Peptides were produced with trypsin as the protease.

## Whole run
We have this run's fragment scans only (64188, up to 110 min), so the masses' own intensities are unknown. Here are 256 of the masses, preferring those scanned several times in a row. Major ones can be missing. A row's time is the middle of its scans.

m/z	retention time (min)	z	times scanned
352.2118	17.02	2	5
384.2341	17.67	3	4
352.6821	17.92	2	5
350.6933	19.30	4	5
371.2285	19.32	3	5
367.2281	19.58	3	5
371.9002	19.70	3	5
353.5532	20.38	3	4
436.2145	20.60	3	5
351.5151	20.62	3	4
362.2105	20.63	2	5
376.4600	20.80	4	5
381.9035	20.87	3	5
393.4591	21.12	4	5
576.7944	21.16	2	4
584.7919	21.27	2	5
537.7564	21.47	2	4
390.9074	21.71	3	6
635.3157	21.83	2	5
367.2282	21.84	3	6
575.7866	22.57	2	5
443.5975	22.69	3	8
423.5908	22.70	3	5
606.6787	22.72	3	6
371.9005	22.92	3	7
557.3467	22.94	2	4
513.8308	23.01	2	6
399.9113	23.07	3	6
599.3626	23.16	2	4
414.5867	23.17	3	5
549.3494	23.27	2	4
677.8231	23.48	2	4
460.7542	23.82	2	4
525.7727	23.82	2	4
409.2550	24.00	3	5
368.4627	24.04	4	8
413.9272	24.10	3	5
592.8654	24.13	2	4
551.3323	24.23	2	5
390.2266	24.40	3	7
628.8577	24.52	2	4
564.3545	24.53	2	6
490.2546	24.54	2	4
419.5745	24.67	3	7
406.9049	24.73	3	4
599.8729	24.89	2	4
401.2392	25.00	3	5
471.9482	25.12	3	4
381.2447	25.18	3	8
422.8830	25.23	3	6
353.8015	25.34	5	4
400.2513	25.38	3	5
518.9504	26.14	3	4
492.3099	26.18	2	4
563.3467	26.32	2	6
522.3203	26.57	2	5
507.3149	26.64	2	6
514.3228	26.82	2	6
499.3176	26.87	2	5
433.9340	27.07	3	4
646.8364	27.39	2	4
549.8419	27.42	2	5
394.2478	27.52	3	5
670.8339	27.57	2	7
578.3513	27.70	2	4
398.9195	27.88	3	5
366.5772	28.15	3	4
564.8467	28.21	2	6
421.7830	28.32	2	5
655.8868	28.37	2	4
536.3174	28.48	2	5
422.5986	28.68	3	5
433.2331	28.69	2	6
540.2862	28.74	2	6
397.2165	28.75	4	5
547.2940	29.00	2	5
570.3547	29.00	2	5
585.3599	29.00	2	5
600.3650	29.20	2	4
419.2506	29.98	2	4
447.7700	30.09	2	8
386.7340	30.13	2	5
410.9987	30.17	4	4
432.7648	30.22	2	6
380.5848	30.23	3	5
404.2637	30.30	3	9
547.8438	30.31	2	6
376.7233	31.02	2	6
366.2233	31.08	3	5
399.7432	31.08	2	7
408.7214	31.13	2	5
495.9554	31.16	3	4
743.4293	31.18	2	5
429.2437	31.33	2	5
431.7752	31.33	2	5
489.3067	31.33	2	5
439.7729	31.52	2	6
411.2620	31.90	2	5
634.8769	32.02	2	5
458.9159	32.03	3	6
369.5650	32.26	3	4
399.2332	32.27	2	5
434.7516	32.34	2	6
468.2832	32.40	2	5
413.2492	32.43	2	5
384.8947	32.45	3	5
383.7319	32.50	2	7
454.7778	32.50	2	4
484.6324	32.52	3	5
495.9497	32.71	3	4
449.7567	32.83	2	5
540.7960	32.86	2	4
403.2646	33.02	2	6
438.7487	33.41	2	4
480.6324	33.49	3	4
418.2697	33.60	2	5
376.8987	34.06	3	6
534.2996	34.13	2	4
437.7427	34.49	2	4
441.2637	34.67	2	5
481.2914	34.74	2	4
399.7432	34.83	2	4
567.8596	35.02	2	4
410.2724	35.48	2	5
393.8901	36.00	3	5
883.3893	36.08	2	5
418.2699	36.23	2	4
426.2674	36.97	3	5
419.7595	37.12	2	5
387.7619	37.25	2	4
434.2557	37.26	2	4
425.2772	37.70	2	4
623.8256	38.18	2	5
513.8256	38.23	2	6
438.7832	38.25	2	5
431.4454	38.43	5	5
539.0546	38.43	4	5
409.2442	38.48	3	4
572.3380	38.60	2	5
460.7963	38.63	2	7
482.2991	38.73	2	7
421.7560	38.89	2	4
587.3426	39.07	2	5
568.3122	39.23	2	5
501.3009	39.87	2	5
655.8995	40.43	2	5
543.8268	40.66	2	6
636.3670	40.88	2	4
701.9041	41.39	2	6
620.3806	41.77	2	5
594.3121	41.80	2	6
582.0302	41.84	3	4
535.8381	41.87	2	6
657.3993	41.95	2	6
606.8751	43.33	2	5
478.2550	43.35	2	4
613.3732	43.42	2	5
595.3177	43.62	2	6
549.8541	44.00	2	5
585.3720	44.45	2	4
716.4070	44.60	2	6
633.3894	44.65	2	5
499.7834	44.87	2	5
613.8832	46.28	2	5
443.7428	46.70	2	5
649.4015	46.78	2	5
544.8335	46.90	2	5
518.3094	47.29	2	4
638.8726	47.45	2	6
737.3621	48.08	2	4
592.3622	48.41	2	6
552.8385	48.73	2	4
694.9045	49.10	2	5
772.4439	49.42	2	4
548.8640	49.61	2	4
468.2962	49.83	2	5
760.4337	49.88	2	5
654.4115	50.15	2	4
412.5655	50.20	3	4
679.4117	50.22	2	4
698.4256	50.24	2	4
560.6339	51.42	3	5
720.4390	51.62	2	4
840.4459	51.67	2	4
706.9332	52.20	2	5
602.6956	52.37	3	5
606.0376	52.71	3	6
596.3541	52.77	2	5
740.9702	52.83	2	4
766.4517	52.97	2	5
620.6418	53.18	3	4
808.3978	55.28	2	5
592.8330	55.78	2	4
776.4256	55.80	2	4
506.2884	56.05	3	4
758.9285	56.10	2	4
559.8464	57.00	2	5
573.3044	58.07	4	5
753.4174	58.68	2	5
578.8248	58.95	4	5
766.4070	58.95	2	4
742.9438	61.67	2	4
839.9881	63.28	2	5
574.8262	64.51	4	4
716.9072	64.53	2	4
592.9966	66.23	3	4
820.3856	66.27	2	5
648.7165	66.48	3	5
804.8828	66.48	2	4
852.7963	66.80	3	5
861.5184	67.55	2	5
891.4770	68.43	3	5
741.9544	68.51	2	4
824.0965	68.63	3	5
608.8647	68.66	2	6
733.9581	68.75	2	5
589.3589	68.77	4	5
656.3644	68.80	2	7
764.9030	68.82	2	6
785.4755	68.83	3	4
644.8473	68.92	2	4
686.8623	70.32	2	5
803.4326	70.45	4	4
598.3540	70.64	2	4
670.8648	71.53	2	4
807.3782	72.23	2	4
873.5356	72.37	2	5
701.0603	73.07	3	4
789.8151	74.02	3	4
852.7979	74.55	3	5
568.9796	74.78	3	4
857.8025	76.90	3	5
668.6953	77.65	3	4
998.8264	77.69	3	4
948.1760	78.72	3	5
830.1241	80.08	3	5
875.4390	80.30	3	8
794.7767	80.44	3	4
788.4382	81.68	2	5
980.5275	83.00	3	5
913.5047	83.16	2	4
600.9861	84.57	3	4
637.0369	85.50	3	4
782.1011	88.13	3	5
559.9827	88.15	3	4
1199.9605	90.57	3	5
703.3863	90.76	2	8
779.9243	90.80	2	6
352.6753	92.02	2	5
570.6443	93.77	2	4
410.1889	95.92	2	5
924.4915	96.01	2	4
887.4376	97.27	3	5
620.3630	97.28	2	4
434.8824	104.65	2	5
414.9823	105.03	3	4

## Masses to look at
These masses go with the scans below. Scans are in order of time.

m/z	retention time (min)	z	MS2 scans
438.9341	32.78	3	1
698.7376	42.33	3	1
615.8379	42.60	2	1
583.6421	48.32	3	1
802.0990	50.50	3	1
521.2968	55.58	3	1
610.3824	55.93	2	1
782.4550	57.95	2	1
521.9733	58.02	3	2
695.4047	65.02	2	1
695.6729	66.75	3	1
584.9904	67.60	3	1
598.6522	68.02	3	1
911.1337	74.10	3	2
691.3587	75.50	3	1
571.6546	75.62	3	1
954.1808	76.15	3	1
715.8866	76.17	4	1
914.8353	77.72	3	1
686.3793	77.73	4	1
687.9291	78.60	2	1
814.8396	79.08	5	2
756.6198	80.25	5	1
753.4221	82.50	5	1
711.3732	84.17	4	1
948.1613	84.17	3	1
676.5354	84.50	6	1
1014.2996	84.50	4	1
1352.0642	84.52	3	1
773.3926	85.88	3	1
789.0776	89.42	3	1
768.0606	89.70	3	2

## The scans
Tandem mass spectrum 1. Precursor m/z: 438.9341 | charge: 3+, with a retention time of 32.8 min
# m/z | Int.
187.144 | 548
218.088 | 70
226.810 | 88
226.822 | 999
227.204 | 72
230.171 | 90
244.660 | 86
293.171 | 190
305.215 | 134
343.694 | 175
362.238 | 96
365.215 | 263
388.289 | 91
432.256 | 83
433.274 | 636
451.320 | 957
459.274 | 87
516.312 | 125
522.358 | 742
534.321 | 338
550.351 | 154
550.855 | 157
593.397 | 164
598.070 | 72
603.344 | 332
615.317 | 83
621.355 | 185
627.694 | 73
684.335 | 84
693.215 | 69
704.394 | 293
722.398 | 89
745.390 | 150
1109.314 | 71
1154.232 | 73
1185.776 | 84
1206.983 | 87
Best hit: (+304.21)-GATSTAAK(+304.21)
Confidence: almost certain
Alternatives: none in contention
Ion assignments: {"whole tag": 305.215, "b1": 362.238, "b2": 433.274, "y1": 451.320, "b3-18": 516.312, "y2": 522.358, "b3": 534.321, "y3": 593.397, "b4-18": 603.344, "b4": 621.355, "b5-18": 704.394, "b5": 722.398}

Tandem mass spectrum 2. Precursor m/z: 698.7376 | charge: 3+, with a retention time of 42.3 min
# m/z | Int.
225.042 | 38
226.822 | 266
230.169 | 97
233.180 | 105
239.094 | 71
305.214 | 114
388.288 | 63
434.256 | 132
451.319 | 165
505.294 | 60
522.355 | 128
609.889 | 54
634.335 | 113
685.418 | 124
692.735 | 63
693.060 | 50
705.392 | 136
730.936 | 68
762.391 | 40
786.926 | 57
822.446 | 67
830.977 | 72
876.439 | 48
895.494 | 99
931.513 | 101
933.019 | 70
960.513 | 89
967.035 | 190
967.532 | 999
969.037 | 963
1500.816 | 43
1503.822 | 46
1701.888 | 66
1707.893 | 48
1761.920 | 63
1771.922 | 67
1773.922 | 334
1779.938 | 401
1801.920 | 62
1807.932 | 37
Best hit: (+304.21)-EAEAGNTK(+304.21)YAK(+304.21)
Confidence: almost certain
Alternatives: none in contention
Ion assignments: {"whole tag": 305.214, "b1": 434.256, "y1": 451.319, "b2": 505.294, "y2": 522.355, "y5(2+)": 609.889, "b3": 634.335, "y3": 685.418, "prec-18(3+)": 692.735, "prec-17(3+)": 693.060, "b8(2+)": 705.392, "y8(2+)": 730.936, "b5": 762.391, "b9(2+)": 786.926, "b10(2+)": 822.446, "y10(2+)": 830.977, "b6": 876.439}

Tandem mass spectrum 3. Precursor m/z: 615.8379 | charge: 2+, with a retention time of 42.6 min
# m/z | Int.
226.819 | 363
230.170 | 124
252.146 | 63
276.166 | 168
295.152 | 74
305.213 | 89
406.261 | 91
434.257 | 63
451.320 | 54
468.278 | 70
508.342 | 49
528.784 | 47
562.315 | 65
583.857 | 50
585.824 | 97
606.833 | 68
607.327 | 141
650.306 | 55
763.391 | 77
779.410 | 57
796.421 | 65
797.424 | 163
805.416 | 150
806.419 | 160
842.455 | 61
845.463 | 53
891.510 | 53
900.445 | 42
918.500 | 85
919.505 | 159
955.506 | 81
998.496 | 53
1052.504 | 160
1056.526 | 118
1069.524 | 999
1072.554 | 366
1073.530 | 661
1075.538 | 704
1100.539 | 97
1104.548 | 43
Best hit: (+304.21)-YLSTGETR
Confidence: less likely
Alternatives: none in contention
Ion assignments: {"y2": 276.166, "whole tag": 305.213, "b1": 468.278, "prec-18(2+)": 606.833, "prec-17(2+)": 607.327, "y6": 650.306, "y7": 763.391, "b6": 955.506}

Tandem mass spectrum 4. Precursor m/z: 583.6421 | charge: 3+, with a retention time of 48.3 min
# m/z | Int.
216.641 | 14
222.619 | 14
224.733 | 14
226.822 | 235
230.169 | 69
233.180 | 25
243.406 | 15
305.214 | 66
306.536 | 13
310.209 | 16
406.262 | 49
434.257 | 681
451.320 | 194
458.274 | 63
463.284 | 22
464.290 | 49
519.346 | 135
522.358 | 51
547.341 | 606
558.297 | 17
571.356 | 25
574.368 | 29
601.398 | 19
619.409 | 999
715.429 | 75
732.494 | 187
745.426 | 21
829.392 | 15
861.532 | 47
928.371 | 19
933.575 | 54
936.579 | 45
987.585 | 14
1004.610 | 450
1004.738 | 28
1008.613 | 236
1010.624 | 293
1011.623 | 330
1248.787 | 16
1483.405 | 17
Best hit: not identified

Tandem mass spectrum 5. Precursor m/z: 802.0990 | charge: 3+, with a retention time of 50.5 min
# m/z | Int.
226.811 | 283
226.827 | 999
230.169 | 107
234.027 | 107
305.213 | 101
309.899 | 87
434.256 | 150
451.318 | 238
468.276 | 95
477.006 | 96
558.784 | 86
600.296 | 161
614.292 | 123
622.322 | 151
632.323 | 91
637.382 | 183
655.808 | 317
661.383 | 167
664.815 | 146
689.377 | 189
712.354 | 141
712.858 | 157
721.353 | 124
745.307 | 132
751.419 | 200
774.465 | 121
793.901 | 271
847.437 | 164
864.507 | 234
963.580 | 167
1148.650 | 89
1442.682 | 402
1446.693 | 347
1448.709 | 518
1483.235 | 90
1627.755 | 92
Best hit: (+304.21)-YQGGHN(+0.98)AGHTLVINGEK(+304.21)
Confidence: highly likely
Alternatives: none in contention
Ion assignments: {"whole tag": 305.213, "y1": 451.318, "b1": 468.276, "b9(2+)": 614.292, "y3": 637.382, "b10-18(2+)": 655.808, "b10(2+)": 664.815, "b11-18(2+)": 712.354, "b11-18(2+) isotope": 712.858, "b11(2+)": 721.353, "y4": 751.419, "b5": 847.437, "y5": 864.507, "y6": 963.580}

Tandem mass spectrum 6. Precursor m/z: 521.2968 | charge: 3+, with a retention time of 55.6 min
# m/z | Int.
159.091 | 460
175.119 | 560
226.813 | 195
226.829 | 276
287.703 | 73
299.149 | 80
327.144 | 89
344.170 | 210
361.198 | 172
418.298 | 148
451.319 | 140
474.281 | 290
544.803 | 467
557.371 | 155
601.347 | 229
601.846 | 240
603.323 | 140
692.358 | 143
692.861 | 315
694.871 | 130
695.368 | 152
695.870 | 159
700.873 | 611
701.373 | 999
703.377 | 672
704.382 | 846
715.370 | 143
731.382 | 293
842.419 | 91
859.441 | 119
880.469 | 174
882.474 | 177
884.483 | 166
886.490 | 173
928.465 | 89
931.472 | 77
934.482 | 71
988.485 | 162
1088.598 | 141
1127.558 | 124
Best hit: (+304.21)-LREQGAELWR
Confidence: almost certain
Alternatives: none in contention
Ion assignments: {"imm(W)": 159.091, "y1": 175.119, "b2(2+)": 287.703, "y2-17": 344.170, "y2": 361.198, "b1": 418.298, "y3": 474.281, "b7(2+)": 544.803, "b2-17": 557.371, "b8(2+)": 601.347, "b8(2+) isotope": 601.846, "y4": 603.323, "y6": 731.382, "y7-17": 842.419, "y7": 859.441, "y8": 988.485, "b7": 1088.598, "y9-17": 1127.558}

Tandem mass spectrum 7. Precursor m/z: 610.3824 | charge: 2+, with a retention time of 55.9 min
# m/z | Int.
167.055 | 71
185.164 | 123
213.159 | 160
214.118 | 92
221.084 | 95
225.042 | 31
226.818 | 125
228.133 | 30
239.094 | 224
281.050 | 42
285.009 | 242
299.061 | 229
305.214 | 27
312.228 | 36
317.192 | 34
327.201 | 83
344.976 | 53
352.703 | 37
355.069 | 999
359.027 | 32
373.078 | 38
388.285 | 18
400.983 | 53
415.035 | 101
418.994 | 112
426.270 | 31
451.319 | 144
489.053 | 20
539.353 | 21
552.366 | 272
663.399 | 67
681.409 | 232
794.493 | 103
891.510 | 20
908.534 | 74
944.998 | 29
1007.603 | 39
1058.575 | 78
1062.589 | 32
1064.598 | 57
Best hit: VIVNLETK(+304.21)
Confidence: almost certain
Alternatives: none in contention
Ion assignments: {"a2": 185.164, "b2": 213.159, "whole tag": 305.214, "b3": 312.228, "internal IVN": 327.201, "b4": 426.270, "y1": 451.319, "b5": 539.353, "y2": 552.366, "y3-18": 663.399, "y3": 681.409, "y4": 794.493, "y5-17": 891.510, "y5": 908.534, "y6": 1007.603}

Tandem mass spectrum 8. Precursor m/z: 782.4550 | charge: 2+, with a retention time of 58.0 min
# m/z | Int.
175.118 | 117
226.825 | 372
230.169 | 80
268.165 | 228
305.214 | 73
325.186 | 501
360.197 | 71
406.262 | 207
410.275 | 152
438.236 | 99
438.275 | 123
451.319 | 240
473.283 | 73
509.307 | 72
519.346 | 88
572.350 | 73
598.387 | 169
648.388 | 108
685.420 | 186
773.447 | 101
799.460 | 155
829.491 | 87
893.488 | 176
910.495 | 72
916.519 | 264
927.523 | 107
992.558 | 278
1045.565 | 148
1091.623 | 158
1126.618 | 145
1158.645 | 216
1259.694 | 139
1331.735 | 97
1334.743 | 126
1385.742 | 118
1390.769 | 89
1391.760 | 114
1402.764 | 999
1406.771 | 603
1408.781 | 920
Best hit: (+304.21)-TLESSAVVIGQR
Confidence: almost certain
Alternatives: none in contention
Ion assignments: {"y1": 175.118, "whole tag": 305.214, "y3": 360.197, "b1": 406.262, "y4": 473.283, "b2": 519.346, "y5": 572.350, "b3": 648.388, "prec-18(2+)": 773.447, "y8": 829.491, "b6": 893.488, "y9": 916.519, "b7": 992.558, "y10": 1045.565, "b8": 1091.623, "y11": 1158.645}

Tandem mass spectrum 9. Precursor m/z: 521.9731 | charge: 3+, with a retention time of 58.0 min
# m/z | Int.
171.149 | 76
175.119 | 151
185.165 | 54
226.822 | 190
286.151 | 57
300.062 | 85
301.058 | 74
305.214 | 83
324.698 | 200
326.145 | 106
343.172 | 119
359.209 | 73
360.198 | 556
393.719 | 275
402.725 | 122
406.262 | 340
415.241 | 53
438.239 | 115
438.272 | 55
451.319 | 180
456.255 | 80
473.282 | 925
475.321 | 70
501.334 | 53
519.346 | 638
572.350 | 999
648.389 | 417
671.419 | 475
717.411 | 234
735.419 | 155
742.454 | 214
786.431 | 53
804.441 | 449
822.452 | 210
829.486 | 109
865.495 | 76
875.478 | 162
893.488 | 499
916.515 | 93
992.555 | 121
The same neutral mass as scan 8, at another charge and at about the same time. Recurring here: that scan's b6, b7, y1, y3, y4, y5, y8 and y9.
Best hit: (+304.21)-TLESSAVVIGQR
Confidence: almost certain
Alternatives: none in contention
Ion assignments: {"y1": 175.119, "y2-17": 286.151, "whole tag": 305.214, "y3-17": 343.172, "y3": 360.198, "b1": 406.262, "y4-17": 456.255, "y4": 473.282, "b2-18": 501.334, "b2": 519.346, "y5": 572.350, "b3": 648.389, "y6": 671.419, "b4-18": 717.411, "b4": 735.419, "y7": 742.454, "b5-18": 804.441, "b5": 822.452, "y8": 829.486, "a6": 865.495, "b6-18": 875.478, "b6": 893.488, "y9": 916.515, "b7": 992.555}

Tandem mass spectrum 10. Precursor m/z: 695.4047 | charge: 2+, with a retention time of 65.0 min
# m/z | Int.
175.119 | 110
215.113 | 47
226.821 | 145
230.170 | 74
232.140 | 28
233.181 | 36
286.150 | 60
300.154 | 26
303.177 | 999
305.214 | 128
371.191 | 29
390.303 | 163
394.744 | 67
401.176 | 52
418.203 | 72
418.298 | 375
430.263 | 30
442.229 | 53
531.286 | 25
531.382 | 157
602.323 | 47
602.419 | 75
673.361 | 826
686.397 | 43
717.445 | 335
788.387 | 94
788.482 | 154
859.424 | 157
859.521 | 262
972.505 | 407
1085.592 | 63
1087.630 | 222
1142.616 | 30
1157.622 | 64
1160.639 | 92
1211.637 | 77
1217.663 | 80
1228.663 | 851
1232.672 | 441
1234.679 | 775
Best hit: (+304.21)-IIADAAIDAGR
Confidence: almost certain
Alternatives: none in contention
Ion assignments: {"y1": 175.119, "y2-17": 215.113, "y2": 232.140, "y3-17": 286.150, "internal IAD": 300.154, "y3": 303.177, "whole tag": 305.214, "internal IADA": 371.191, "a1": 390.303, "y4-17": 401.176, "y4": 418.203, "b1": 418.298, "y5": 531.286, "b2": 531.382, "y6": 602.323, "b3": 602.419, "y7": 673.361, "prec-18(2+)": 686.397, "b4": 717.445, "y8": 788.387, "b5": 788.482, "y9": 859.424, "b6": 859.521, "y10": 972.505, "b8": 1087.630}

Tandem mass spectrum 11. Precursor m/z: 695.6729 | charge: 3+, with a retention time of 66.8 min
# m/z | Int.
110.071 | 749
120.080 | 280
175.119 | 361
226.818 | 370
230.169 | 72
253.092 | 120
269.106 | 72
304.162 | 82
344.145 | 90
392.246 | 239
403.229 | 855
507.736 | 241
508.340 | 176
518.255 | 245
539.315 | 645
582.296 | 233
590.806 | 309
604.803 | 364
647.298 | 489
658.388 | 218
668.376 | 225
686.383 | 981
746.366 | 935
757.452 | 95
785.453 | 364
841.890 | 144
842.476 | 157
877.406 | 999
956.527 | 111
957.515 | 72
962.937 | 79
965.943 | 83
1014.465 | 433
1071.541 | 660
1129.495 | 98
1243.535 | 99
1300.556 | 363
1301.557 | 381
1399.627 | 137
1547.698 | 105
Best hit: (+304.21)-SFFVGNDHMVEDVER
Confidence: almost certain
Alternatives: none in contention
Ion assignments: {"imm(H)": 110.071, "imm(F)": 120.080, "y1": 175.119, "internal DH": 253.092, "internal HM": 269.106, "y2": 304.162, "internal VED": 344.145, "b1": 392.246, "y3": 403.229, "y8(2+)": 507.736, "y4": 518.255, "b2": 539.315, "b8(2+)": 604.803, "y5": 647.298, "a3": 658.388, "b3-18": 668.376, "b3": 686.383, "y6": 746.366, "a4": 757.452, "b4": 785.453, "b12(2+)": 841.890, "b5": 842.476, "y7": 877.406, "y8": 1014.465, "b7": 1071.541, "y9": 1129.495, "y10": 1243.535, "y11": 1300.556, "y11 isotope": 1301.557, "y12": 1399.627}

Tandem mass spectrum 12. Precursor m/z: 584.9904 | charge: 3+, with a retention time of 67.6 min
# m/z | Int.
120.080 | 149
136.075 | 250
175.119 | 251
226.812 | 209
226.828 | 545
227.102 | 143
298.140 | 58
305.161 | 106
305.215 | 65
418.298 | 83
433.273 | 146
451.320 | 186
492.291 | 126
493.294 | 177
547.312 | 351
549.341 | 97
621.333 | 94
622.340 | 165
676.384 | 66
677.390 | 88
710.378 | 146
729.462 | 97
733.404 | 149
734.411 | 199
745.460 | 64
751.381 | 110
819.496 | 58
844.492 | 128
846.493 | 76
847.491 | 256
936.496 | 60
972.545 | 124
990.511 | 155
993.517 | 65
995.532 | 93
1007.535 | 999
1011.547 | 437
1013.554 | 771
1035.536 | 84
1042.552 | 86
Best hit: (+304.21)-QNYAQDLQLSIR
Confidence: almost certain
Alternatives: none in contention
Ion assignments: {"imm(Y)": 136.075, "y1": 175.119, "whole tag": 305.215, "b1": 433.273, "b2": 547.312, "b3": 710.378, "y6": 729.462, "y7": 844.492, "y8": 972.545}
Further peaks fit a co-eluting peptide: (+304.21)-IEEGLFR/2 at m/z 584.34, with y4 492.291, y5 621.333, b3 676.384, b4 733.404, b5 846.493

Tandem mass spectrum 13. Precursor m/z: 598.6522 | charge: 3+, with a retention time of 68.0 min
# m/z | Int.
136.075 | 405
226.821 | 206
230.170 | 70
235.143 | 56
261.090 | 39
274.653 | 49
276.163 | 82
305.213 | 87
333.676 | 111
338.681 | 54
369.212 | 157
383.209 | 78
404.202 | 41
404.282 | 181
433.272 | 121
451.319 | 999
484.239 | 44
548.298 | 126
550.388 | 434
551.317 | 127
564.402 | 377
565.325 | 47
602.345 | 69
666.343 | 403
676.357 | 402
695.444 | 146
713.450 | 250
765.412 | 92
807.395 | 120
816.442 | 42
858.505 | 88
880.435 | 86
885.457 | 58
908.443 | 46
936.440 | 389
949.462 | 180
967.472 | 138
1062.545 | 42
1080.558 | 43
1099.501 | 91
Best hit: (+304.21)-QDQMEYMLK(+304.21)
Confidence: almost certain
Alternatives: none in contention
Ion assignments: {"imm(Y)": 136.075, "internal ME": 261.090, "whole tag": 305.213, "b1": 433.272, "y1": 451.319, "b2": 548.298, "y2": 564.402, "b3": 676.357, "y3": 695.444, "b4": 807.395, "y4": 858.505, "a5": 908.443, "b5": 936.440, "b6": 1099.501}
Further peaks fit a co-eluting peptide: (+304.21)-VM(+15.99)DVDSLYVK(+304.21)/3 at m/z 598.34, with y2 550.388, b2 551.317, b3 666.343, y3 713.450, b4 765.412, b5 880.435, b6 967.472, b7 1080.558

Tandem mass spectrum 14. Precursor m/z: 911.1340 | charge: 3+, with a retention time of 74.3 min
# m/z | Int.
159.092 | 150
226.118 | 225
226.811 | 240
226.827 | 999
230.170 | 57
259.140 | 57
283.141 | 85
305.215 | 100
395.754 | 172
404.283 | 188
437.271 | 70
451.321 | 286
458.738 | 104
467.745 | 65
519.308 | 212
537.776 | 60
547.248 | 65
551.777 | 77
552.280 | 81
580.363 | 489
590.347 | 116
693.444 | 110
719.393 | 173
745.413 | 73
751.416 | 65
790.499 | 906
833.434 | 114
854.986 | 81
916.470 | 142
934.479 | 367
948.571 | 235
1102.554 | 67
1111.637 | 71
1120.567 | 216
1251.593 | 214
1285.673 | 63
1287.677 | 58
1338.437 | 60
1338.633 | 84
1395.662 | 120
Best hit: (+304.21)-VN(+0.98)AENTWMSGPQYGTPIEK(+304.21)
Confidence: almost certain
Alternatives: none in contention
Ion assignments: {"imm(W)": 159.092, "internal PQ": 226.118, "internal GPQ": 283.141, "whole tag": 305.215, "y4(2+)": 395.754, "b1": 404.283, "y5-18(2+)": 437.271, "y1": 451.321, "b2": 519.308, "internal PQYGT": 547.248, "y2": 580.363, "b3": 590.347, "y3": 693.444, "b4": 719.393, "y4": 790.499, "b5": 833.434, "b6-18": 916.470, "b6": 934.479, "y6": 948.571, "b7-18": 1102.554, "y7": 1111.637, "b7": 1120.567, "b8": 1251.593, "b9": 1338.633, "b10": 1395.662}

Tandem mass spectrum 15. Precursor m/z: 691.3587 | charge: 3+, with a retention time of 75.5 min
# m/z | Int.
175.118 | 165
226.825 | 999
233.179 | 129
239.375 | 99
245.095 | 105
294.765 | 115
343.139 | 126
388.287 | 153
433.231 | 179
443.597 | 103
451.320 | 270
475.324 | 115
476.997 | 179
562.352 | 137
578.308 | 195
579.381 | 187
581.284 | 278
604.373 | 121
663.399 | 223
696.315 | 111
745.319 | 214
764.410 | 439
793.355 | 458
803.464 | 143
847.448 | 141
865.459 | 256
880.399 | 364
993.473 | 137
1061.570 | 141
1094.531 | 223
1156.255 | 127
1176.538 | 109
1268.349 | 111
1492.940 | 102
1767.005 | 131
Best hit: (+304.21)-TVGSDTITLSPDFQMR
Confidence: almost certain
Alternatives: none in contention
Ion assignments: {"y1": 175.118, "b3": 562.352, "y4": 581.284, "y5": 696.315, "b5": 764.410, "y6": 793.355, "b6-18": 847.448, "b6": 865.459, "y7": 880.399, "y8": 993.473, "b8-18": 1061.570, "y9": 1094.531}

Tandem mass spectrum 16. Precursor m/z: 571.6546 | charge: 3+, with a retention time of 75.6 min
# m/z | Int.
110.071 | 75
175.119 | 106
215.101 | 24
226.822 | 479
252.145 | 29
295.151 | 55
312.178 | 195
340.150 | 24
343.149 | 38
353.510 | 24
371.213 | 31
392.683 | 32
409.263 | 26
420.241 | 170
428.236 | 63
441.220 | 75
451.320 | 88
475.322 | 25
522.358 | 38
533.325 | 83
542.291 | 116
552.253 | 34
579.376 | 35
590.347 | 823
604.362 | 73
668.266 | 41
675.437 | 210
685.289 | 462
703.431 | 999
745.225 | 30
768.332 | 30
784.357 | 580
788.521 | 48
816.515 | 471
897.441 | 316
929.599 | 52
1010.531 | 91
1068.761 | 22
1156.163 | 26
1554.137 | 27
Best hit: (+304.21)-DLGLLIVDEEHR
Confidence: almost certain
Alternatives: none in contention
Ion assignments: {"imm(H)": 110.071, "y1": 175.119, "internal VD": 215.101, "y2-17": 295.151, "y2": 312.178, "y5(2+)": 343.149, "y6(2+)": 392.683, "b1": 420.241, "y3": 441.220, "b2": 533.325, "y4-18": 552.253, "b3": 590.347, "y5-17": 668.266, "a4": 675.437, "y5": 685.289, "b4": 703.431, "y6": 784.357, "a5": 788.521, "b5": 816.515, "y7": 897.441, "b6": 929.599, "y8": 1010.531}

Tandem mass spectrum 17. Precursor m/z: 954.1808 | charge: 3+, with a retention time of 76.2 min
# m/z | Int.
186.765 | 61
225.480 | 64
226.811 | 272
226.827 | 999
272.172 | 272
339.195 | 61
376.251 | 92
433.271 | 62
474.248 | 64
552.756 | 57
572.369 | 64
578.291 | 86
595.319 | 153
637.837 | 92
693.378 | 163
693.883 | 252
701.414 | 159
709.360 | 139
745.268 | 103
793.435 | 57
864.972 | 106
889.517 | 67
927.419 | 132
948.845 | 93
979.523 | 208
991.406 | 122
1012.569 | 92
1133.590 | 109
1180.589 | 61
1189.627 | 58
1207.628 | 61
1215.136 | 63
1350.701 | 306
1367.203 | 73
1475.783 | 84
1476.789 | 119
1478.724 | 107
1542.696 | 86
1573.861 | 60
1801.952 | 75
Best hit: (+304.21)-QVAWDRPLDLSAAPVVENPPEPR
Confidence: highly likely
Alternatives: none in contention
Ion assignments: {"y2": 272.172, "b1": 433.271, "y5-17": 578.291, "y5": 595.319, "b9(2+)": 693.378, "b9(2+) isotope": 693.883, "y6": 709.360, "b11(2+)": 793.435, "y10": 1133.590, "y14": 1475.783, "y14 isotope": 1476.789}

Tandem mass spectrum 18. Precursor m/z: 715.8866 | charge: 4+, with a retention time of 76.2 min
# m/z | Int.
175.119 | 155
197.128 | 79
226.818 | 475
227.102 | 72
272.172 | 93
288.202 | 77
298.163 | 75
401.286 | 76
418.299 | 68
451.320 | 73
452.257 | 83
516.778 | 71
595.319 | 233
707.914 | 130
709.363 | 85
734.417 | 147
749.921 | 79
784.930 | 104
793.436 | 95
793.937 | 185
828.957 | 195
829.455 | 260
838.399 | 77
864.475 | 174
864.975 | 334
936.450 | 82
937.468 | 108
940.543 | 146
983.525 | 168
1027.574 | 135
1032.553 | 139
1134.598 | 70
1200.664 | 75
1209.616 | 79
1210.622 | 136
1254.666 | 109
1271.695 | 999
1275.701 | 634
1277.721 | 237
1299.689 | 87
The same neutral mass as scan 17, at another charge and at about the same time. The peaks in common include that scan's b11(2+), y2, y5 and y6.
Best hit: (+304.21)-QVAWDRPLDLSAAPVVENPPEPR
Confidence: highly likely
Alternatives: none in contention
Ion assignments: {"y1": 175.119, "y2": 272.172, "y5(2+)": 298.163, "y5": 595.319, "y6": 709.363, "b10(2+)": 749.921, "b11-17(2+)": 784.930, "b11(2+)": 793.436, "b12(2+)": 828.957, "b12(2+) isotope": 829.455, "y7": 838.399, "b13(2+)": 864.475, "b13(2+) isotope": 864.975, "y8": 937.468}

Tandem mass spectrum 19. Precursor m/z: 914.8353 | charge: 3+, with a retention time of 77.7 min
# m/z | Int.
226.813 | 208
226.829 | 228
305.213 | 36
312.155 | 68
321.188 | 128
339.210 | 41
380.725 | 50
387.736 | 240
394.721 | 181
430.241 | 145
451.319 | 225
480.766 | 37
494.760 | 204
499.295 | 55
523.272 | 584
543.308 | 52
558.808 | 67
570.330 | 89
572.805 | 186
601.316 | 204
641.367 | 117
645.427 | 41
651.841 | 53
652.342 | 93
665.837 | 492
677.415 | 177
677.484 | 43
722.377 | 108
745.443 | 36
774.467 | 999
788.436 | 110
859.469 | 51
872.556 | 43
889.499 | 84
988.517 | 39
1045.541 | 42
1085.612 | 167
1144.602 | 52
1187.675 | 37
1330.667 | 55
Best hit: (+304.21)-GHAAFAEGVGEILTPVDPPEK(+304.21)
Confidence: almost certain
Alternatives: none in contention
Ion assignments: {"whole tag": 305.213, "internal PVD": 312.155, "b4(2+)": 321.188, "y3(2+)": 339.210, "y4(2+)": 387.736, "b5(2+)": 394.721, "b6(2+)": 430.241, "y1": 451.319, "b7(2+)": 494.760, "b2": 499.295, "b8(2+)": 523.272, "y7(2+)": 543.308, "b3": 570.330, "b9(2+)": 572.805, "b10(2+)": 601.316, "b4": 641.367, "b11(2+)": 665.837, "y3": 677.415, "b12(2+)": 722.377, "y4": 774.467, "b5": 788.436, "b6": 859.469, "y5": 889.499, "b7": 988.517, "b8": 1045.541, "y7": 1085.612, "b9": 1144.602, "b11": 1330.667}

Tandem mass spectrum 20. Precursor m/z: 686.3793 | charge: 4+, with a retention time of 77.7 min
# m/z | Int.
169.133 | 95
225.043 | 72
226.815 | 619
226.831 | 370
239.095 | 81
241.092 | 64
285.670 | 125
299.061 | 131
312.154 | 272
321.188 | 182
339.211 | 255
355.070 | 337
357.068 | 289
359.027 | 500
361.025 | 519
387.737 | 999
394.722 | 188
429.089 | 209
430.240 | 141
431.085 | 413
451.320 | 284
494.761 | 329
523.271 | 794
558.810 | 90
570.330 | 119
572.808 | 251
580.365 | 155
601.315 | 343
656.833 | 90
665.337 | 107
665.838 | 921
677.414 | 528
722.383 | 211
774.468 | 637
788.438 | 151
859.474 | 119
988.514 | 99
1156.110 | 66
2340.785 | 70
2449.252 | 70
Same neutral mass as scan 19, in a different charge state and at about the same time. Shared peaks include that scan's b10(2+), b11(2+), b12(2+), y1, y3, y3(2+), y4 and y4(2+).
Best hit: (+304.21)-GHAAFAEGVGEILTPVDPPEK(+304.21)
Confidence: almost certain
Alternatives: none in contention
Ion assignments: {"b3(2+)": 285.670, "internal PVD": 312.154, "b4(2+)": 321.188, "y3(2+)": 339.211, "y4(2+)": 387.737, "b5(2+)": 394.722, "b6(2+)": 430.240, "y1": 451.320, "b7(2+)": 494.761, "b8(2+)": 523.271, "b3": 570.330, "b9(2+)": 572.808, "y2": 580.365, "b10(2+)": 601.315, "b11-18(2+)": 656.833, "b11(2+)": 665.838, "y3": 677.414, "b12(2+)": 722.383, "y4": 774.468, "b5": 788.438, "b6": 859.474, "b7": 988.514}

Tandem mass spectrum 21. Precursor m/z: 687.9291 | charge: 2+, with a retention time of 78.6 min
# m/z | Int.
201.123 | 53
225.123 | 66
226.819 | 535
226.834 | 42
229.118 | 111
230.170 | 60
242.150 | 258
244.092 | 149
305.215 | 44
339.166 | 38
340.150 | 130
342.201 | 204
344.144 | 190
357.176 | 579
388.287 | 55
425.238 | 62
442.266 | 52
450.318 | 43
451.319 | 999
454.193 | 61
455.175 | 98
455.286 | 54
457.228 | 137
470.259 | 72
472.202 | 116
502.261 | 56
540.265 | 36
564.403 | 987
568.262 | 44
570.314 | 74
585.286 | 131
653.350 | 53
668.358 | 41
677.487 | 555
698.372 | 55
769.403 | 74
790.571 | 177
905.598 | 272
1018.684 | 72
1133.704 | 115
Best hit: LQDIDLLIK(+304.21)
Confidence: almost certain
Alternatives: none in contention
Ion assignments: {"internal DI-28": 201.123, "b2-17": 225.123, "internal DI": 229.118, "b2": 242.150, "internal QD": 244.092, "whole tag": 305.215, "b3-18": 339.166, "b3-17": 340.150, "internal IDL": 342.201, "internal DID": 344.144, "b3": 357.176, "a4": 442.266, "y1": 451.319, "internal IDLL": 455.286, "internal DIDL": 457.228, "b4": 470.259, "internal QDID": 472.202, "y2": 564.403, "b5-17": 568.262, "b5": 585.286, "y3": 677.487, "b6": 698.372, "y4": 790.571, "y5": 905.598, "y6": 1018.684, "y7": 1133.704}

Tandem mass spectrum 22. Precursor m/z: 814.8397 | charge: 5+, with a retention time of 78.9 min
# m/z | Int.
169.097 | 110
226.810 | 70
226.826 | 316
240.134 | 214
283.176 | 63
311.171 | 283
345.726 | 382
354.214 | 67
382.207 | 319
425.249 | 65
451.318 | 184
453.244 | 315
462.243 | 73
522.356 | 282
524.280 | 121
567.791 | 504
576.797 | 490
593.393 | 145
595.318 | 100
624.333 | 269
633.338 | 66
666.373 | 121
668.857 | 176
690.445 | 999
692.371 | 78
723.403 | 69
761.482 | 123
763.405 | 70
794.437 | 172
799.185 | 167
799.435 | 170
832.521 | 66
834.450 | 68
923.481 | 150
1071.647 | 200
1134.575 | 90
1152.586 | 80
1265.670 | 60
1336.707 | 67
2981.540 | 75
Best hit: (+304.21)-M(+15.99)ITGAEQTIAVVNAQEEEVAAAPAAAAAPAAAAPAAK(+304.21)
Confidence: highly likely
Alternatives: none in contention
Ion assignments: {"internal AP": 169.097, "internal AAP": 240.134, "internal AAAP": 311.171, "y4(2+)": 345.726, "internal PAAAA": 382.207, "y1": 451.318, "internal PAAAAA": 453.244, "y2": 522.356, "y3": 593.393, "b3": 666.373, "y4": 690.445, "b4": 723.403, "y5": 761.482, "b5": 794.437, "y6": 832.521, "b6": 923.481, "y9": 1071.647, "b8-18": 1134.575, "b8": 1152.586, "b9": 1265.670, "b10": 1336.707}

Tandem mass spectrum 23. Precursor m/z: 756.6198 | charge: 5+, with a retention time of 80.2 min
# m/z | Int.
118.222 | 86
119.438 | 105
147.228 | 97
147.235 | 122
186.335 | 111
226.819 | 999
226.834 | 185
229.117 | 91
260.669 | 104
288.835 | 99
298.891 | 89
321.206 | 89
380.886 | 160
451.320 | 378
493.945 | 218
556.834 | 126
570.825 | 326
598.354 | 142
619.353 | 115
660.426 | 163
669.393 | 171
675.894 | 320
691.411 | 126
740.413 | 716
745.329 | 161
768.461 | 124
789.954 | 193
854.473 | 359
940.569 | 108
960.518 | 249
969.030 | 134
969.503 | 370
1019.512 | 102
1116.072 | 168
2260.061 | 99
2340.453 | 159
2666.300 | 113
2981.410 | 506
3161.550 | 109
Best hit: (+304.21)-VREHSNLPIEVEAGTVEDVK(+304.21)EAVAM(+15.99)K(+304.21)
Confidence: highly likely
Alternatives: none in contention
Ion assignments: {"internal EV": 229.117, "b7(3+)": 380.886, "y1": 451.320, "b10(3+)": 493.945, "b7(2+)": 570.825, "y2": 598.354, "b8(2+)": 619.353, "y3": 669.393, "b9(2+)": 675.894, "b10(2+)": 740.413, "y4": 768.461, "b11(2+)": 789.954, "b12(2+)": 854.473, "b15-17(2+)": 960.518, "b15(2+)": 969.030}

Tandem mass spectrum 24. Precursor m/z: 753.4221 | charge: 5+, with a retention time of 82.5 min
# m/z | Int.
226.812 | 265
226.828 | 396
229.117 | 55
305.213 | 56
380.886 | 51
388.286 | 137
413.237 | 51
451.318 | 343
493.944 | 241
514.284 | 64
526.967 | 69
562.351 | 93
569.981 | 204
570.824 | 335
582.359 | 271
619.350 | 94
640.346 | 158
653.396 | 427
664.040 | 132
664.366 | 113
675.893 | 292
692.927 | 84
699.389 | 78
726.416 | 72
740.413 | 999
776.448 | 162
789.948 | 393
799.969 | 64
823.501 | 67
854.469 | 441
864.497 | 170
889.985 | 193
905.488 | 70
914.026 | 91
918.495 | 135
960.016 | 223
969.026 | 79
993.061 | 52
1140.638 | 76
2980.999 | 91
Against scan 23, this peptide measures about 15.99 Da lighter. The peaks in common include that scan's b8(2+), b9(2+), b10(2+), b10(3+), b11(2+), b12(2+), b15(2+) and y1. Shifted by that mass: scan 23's y2 to 582.359, y3 to 653.396.
Best hit: (+304.21)-VREHSNLPIEVEAGTVEDVK(+304.21)EAVAMK(+304.21)
Confidence: almost certain
Alternatives: none in contention
Ion assignments: {"internal EV": 229.117, "whole tag": 305.213, "b7(3+)": 380.886, "b8(3+)": 413.237, "y1": 451.318, "b10(3+)": 493.944, "b6(2+)": 514.284, "b11(3+)": 526.967, "internal K(+304.21)E": 562.351, "b12(3+)": 569.981, "b7(2+)": 570.824, "y2": 582.359, "b8(2+)": 619.350, "y3": 653.396, "b9(2+)": 675.893, "y7(2+)": 692.927, "b10(2+)": 740.413, "internal EDVK(+304.21)": 776.448, "b11(2+)": 789.948, "y9(2+)": 799.969, "y5": 823.501, "b12(2+)": 854.469, "y10(2+)": 864.497, "b13(2+)": 889.985, "y11(2+)": 914.026, "b14(2+)": 918.495, "b15-18(2+)": 960.016, "b15(2+)": 969.026, "y13(2+)": 993.061, "b7": 1140.638}

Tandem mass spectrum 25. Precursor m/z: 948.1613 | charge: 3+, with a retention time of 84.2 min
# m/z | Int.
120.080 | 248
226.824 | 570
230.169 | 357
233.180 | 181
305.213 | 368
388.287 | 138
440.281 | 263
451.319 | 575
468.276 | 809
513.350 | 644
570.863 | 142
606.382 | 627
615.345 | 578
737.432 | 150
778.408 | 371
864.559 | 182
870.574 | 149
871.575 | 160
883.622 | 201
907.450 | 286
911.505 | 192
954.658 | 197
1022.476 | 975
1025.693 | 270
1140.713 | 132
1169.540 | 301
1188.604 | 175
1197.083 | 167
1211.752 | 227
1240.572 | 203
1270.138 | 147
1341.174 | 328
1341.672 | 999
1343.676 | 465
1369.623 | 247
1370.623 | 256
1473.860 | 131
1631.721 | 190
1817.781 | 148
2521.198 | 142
Best hit: (+304.21)-YFYEDFAEFDADAAK(+304.21)K(+304.21)
Confidence: almost certain
Alternatives: none in contention
Ion assignments: {"imm(F)": 120.080, "whole tag": 305.213, "a1": 440.281, "y1": 451.319, "b1": 468.276, "y4(2+)": 513.350, "y5(2+)": 570.863, "y6(2+)": 606.382, "b2": 615.345, "y8(2+)": 737.432, "b3": 778.408, "y2": 883.622, "b4": 907.450, "y3": 954.658, "b5": 1022.476, "y4": 1025.693, "y5": 1140.713, "b6": 1169.540, "y6": 1211.752, "b7": 1240.572, "b8": 1369.623, "b8 isotope": 1370.623, "y8": 1473.860, "b10": 1631.721, "b12": 1817.781}

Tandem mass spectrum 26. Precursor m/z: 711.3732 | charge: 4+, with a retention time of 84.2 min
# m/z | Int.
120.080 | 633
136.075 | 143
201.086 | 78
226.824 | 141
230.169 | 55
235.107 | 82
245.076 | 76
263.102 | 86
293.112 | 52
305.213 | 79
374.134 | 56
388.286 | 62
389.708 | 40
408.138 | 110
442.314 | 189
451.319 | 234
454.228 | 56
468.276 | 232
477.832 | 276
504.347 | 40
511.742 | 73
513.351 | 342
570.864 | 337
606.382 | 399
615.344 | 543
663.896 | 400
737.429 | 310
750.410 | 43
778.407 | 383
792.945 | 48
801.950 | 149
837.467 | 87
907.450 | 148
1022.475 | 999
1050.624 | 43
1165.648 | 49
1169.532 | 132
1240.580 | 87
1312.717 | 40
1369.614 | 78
Same neutral mass as scan 25, at another charge and at about the same time. Recurring here: that scan's b5, b7, b8, y1, y4(2+), y5(2+), y6(2+) and y8(2+).
Best hit: (+304.21)-YFYEDFAEFDADAAK(+304.21)K(+304.21)
Confidence: almost certain
Alternatives: none in contention
Ion assignments: {"imm(F)": 120.080, "imm(Y)": 136.075, "internal AE": 201.086, "internal DF-28": 235.107, "internal ED": 245.076, "internal DF": 263.102, "internal YE": 293.112, "whole tag": 305.213, "internal YED": 408.138, "y2(2+)": 442.314, "y1": 451.319, "b1": 468.276, "y3(2+)": 477.832, "internal AK(+304.21)": 504.347, "y4(2+)": 513.351, "y5(2+)": 570.864, "y6(2+)": 606.382, "b2": 615.344, "y7(2+)": 663.896, "y8(2+)": 737.429, "a3": 750.410, "b3": 778.407, "y9-18(2+)": 792.945, "y9(2+)": 801.950, "y10(2+)": 837.467, "b4": 907.450, "b5": 1022.475, "b7": 1240.580, "b8": 1369.614}

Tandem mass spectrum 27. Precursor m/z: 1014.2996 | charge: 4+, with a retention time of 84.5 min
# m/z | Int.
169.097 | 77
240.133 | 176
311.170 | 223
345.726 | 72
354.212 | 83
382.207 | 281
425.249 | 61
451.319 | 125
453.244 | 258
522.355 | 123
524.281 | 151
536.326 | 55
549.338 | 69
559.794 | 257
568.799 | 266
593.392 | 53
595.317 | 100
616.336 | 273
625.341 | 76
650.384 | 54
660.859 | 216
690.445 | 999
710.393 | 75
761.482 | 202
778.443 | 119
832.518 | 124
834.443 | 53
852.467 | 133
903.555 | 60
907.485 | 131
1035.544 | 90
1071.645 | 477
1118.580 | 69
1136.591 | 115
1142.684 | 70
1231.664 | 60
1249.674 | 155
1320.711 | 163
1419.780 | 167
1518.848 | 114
Compared with scan 22, this peptide measures about 15.99 Da lighter. The peaks in common include that scan's y1, y2, y3, y4, y4(2+), y5, y6 and y9. Moved by the same mass: that scan's b3 to 650.384, b5 to 778.443, b6 to 907.485, b8 to 1136.591, b9 to 1249.674.
Best hit: (+304.21)-MITGAEQTIAVVNAQEEEVAAAPAAAAAPAAAAPAAK(+304.21)
Confidence: almost certain
Alternatives: none in contention
Ion assignments: {"internal AP": 169.097, "internal AAP": 240.133, "internal AAAP": 311.170, "y4(2+)": 345.726, "internal PAAAA": 382.207, "y1": 451.319, "internal PAAAAA": 453.244, "y2": 522.355, "y9(2+)": 536.326, "b2": 549.338, "y3": 593.392, "b3": 650.384, "y4": 690.445, "y5": 761.482, "b5": 778.443, "y6": 832.518, "y7": 903.555, "b6": 907.485, "b7": 1035.544, "y9": 1071.645, "b8-18": 1118.580, "b8": 1136.591, "y10": 1142.684, "b9-18": 1231.664, "b9": 1249.674, "b10": 1320.711, "b11": 1419.780, "b12": 1518.848}

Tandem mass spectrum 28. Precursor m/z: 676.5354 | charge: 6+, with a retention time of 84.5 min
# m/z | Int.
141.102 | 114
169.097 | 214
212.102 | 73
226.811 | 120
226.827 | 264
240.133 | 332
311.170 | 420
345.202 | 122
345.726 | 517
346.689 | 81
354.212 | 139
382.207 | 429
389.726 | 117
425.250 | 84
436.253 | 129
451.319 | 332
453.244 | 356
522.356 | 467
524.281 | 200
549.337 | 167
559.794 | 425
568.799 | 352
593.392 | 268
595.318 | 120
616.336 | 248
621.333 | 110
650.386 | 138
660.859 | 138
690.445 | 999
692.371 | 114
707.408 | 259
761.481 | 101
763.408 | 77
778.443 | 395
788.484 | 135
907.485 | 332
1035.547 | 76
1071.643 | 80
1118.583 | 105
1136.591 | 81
Same neutral mass as scan 27, in a different charge state and at about the same time. Recurring here: scan 27's b8, y1, y2, y3, y4, y4(2+), y5 and y9.
Best hit: (+304.21)-MITGAEQTIAVVNAQEEEVAAAPAAAAAPAAAAPAAK(+304.21)
Confidence: highly likely
Alternatives: none in contention
Ion assignments: {"internal AP-28": 141.102, "internal AP": 169.097, "internal AAP": 240.133, "internal AAAP": 311.170, "y4(2+)": 345.726, "internal PAAAA": 382.207, "b1": 436.253, "y1": 451.319, "internal PAAAAA": 453.244, "y2": 522.356, "b2": 549.337, "y3": 593.392, "b3": 650.386, "y4": 690.445, "b4": 707.408, "y5": 761.481, "b5": 778.443, "b6": 907.485, "b7": 1035.547, "y9": 1071.643, "b8-18": 1118.583, "b8": 1136.591}

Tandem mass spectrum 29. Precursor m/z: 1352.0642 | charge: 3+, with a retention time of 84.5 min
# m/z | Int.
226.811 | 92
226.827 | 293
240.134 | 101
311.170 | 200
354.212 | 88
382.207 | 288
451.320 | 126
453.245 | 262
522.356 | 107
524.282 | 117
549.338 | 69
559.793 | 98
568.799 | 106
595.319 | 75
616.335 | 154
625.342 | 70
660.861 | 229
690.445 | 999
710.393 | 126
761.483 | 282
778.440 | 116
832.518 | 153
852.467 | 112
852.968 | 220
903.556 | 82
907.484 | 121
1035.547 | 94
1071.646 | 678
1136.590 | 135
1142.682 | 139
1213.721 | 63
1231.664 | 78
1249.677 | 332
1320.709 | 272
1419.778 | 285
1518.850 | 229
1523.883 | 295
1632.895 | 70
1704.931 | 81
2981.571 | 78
The same neutral mass as scan 27, at another charge and at about the same time. Shared peaks include that scan's y1, y2, y4, y5, y6, y7, y9 and y10.
Best hit: (+304.21)-MITGAEQTIAVVNAQEEEVAAAPAAAAAPAAAAPAAK(+304.21)
Confidence: almost certain
Alternatives: none in contention
Ion assignments: {"internal AAP": 240.134, "internal AAAP": 311.170, "internal PAAAA": 382.207, "y1": 451.320, "internal PAAAAA": 453.245, "y2": 522.356, "b2": 549.338, "y4": 690.445, "y5": 761.483, "b5": 778.440, "y6": 832.518, "y7": 903.556, "b6": 907.484, "b7": 1035.547, "y9": 1071.646, "b8": 1136.590, "y10": 1142.682, "y11": 1213.721, "b9-18": 1231.664, "b9": 1249.677, "b10": 1320.709, "b11": 1419.778, "b12": 1518.850, "y15": 1523.883, "b13": 1632.895}

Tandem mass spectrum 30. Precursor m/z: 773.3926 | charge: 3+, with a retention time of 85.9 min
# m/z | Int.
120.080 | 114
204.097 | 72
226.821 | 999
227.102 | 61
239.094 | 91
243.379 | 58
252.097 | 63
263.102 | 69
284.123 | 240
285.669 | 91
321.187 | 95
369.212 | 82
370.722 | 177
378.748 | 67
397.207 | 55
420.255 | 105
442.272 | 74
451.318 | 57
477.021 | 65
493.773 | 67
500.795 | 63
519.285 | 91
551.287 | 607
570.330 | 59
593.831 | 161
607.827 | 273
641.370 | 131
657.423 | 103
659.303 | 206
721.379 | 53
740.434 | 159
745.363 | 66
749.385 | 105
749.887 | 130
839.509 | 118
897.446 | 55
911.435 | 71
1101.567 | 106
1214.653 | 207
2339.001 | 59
Best hit: (+304.21)-HQAVVM(+15.99)DLPEGLFDIENA
Confidence: more likely than not
Alternatives: (+304.21)-HQAVVM(+15.99)DLPEGLFDLENA - less likely
Mass alone cannot separate the I and L versions.
Ion assignments (first sequence): {"imm(F)": 120.080, "y2": 204.097, "internal PE": 227.102, "internal FD": 263.102, "internal PEG": 284.123, "b2(2+)": 285.669, "b3(2+)": 321.187, "b4(2+)": 370.722, "internal LPEG": 397.207, "b5(2+)": 420.255, "b1": 442.272, "b6(2+)": 493.773, "b7(2+)": 551.287, "b2": 570.330, "b8(2+)": 607.827, "b3": 641.370, "internal PEGLFD": 659.303, "b4": 740.434, "b11(2+)": 749.385, "b11(2+) isotope": 749.887, "b5": 839.509, "b7": 1101.567, "b8": 1214.653}

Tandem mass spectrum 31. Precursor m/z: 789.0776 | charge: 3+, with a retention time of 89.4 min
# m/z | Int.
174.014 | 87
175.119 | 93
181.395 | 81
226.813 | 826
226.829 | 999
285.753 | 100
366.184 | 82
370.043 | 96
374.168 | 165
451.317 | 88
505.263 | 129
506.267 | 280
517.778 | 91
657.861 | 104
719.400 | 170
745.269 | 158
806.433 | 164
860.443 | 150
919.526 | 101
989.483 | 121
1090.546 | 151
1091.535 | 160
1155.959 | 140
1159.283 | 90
Best hit: (+304.21)-WIDSINELTELNTIEDR
Confidence: highly likely
Alternatives: none in contention
Ion assignments: {"y1": 175.119, "b3": 719.400, "b4": 806.433, "y7": 860.443, "b5": 919.526, "y8": 989.483, "y9": 1090.546}

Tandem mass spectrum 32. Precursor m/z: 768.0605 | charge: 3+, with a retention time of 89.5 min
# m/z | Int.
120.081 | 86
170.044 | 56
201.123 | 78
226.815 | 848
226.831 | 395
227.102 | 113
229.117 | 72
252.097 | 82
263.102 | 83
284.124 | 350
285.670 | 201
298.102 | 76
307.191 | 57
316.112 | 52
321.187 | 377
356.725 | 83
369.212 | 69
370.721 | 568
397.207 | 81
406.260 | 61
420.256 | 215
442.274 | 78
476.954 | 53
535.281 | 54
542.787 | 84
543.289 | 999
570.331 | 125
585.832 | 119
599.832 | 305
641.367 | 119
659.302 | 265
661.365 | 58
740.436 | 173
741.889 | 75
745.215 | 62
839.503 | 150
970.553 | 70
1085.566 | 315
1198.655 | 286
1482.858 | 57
Best hit: (+304.21)-HQAVVMDLPEGLFDIENA
Confidence: about even
Alternatives: (+304.21)-HQAVVMDLPEGLFDLENA - less likely
Mass alone cannot separate the I and L versions.
Ion assignments (first sequence): {"imm(F)": 120.081, "internal DL-28": 201.123, "internal PE": 227.102, "internal DL": 229.117, "internal FD": 263.102, "internal PEG": 284.124, "b2(2+)": 285.670, "y3-17": 316.112, "b3(2+)": 321.187, "b4(2+)": 370.721, "internal LPEG": 397.207, "b5(2+)": 420.256, "b1": 442.274, "b7(2+)": 543.289, "b2": 570.331, "b8(2+)": 599.832, "b3": 641.367, "internal PEGLFD": 659.302, "b4": 740.436, "b5": 839.503, "b6": 970.553, "b7": 1085.566, "b8": 1198.655}

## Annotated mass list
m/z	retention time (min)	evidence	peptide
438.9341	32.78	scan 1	(+304.21)-GATSTAAK(+304.21)
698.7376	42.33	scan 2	(+304.21)-EAEAGNTK(+304.21)YAK(+304.21)
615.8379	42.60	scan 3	(+304.21)-YLSTGETR (only a guess)
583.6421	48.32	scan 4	unknown
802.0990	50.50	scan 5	(+304.21)-YQGGHN(+0.98)AGHTLVINGEK(+304.21)
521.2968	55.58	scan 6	(+304.21)-LREQGAELWR
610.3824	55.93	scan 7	VIVNLETK(+304.21)
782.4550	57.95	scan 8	(+304.21)-TLESSAVVIGQR
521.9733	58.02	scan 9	(+304.21)-TLESSAVVIGQR
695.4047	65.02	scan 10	(+304.21)-IIADAAIDAGR
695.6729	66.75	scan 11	(+304.21)-SFFVGNDHMVEDVER
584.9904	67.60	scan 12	(+304.21)-QNYAQDLQLSIR
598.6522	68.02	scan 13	(+304.21)-QDQMEYMLK(+304.21)
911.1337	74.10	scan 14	(+304.21)-VN(+0.98)AENTWMSGPQYGTPIEK(+304.21)
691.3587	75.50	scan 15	(+304.21)-TVGSDTITLSPDFQMR
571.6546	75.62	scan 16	(+304.21)-DLGLLIVDEEHR
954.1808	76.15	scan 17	(+304.21)-QVAWDRPLDLSAAPVVENPPEPR
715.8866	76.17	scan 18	(+304.21)-QVAWDRPLDLSAAPVVENPPEPR
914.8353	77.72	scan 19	(+304.21)-GHAAFAEGVGEILTPVDPPEK(+304.21)
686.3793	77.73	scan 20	(+304.21)-GHAAFAEGVGEILTPVDPPEK(+304.21)
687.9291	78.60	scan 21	LQDIDLLIK(+304.21)
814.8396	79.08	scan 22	(+304.21)-M(+15.99)ITGAEQTIAVVNAQEEEVAAAPAAAAAPAAAAPAAK(+304.21)
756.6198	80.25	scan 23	(+304.21)-VREHSNLPIEVEAGTVEDVK(+304.21)EAVAM(+15.99)K(+304.21)
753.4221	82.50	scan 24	(+304.21)-VREHSNLPIEVEAGTVEDVK(+304.21)EAVAMK(+304.21)
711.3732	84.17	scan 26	(+304.21)-YFYEDFAEFDADAAK(+304.21)K(+304.21)
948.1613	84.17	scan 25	(+304.21)-YFYEDFAEFDADAAK(+304.21)K(+304.21)
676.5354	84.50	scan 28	(+304.21)-MITGAEQTIAVVNAQEEEVAAAPAAAAAPAAAAPAAK(+304.21)
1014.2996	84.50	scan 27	(+304.21)-MITGAEQTIAVVNAQEEEVAAAPAAAAAPAAAAPAAK(+304.21)
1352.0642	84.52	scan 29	(+304.21)-MITGAEQTIAVVNAQEEEVAAAPAAAAAPAAAAPAAK(+304.21)
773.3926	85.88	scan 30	(+304.21)-HQAVVM(+15.99)DLPEGLFDIENA (I or L uncertain)
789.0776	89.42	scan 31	(+304.21)-WIDSINELTELNTIEDR
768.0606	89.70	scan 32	(+304.21)-HQAVVMDLPEGLFDIENA (I or L uncertain)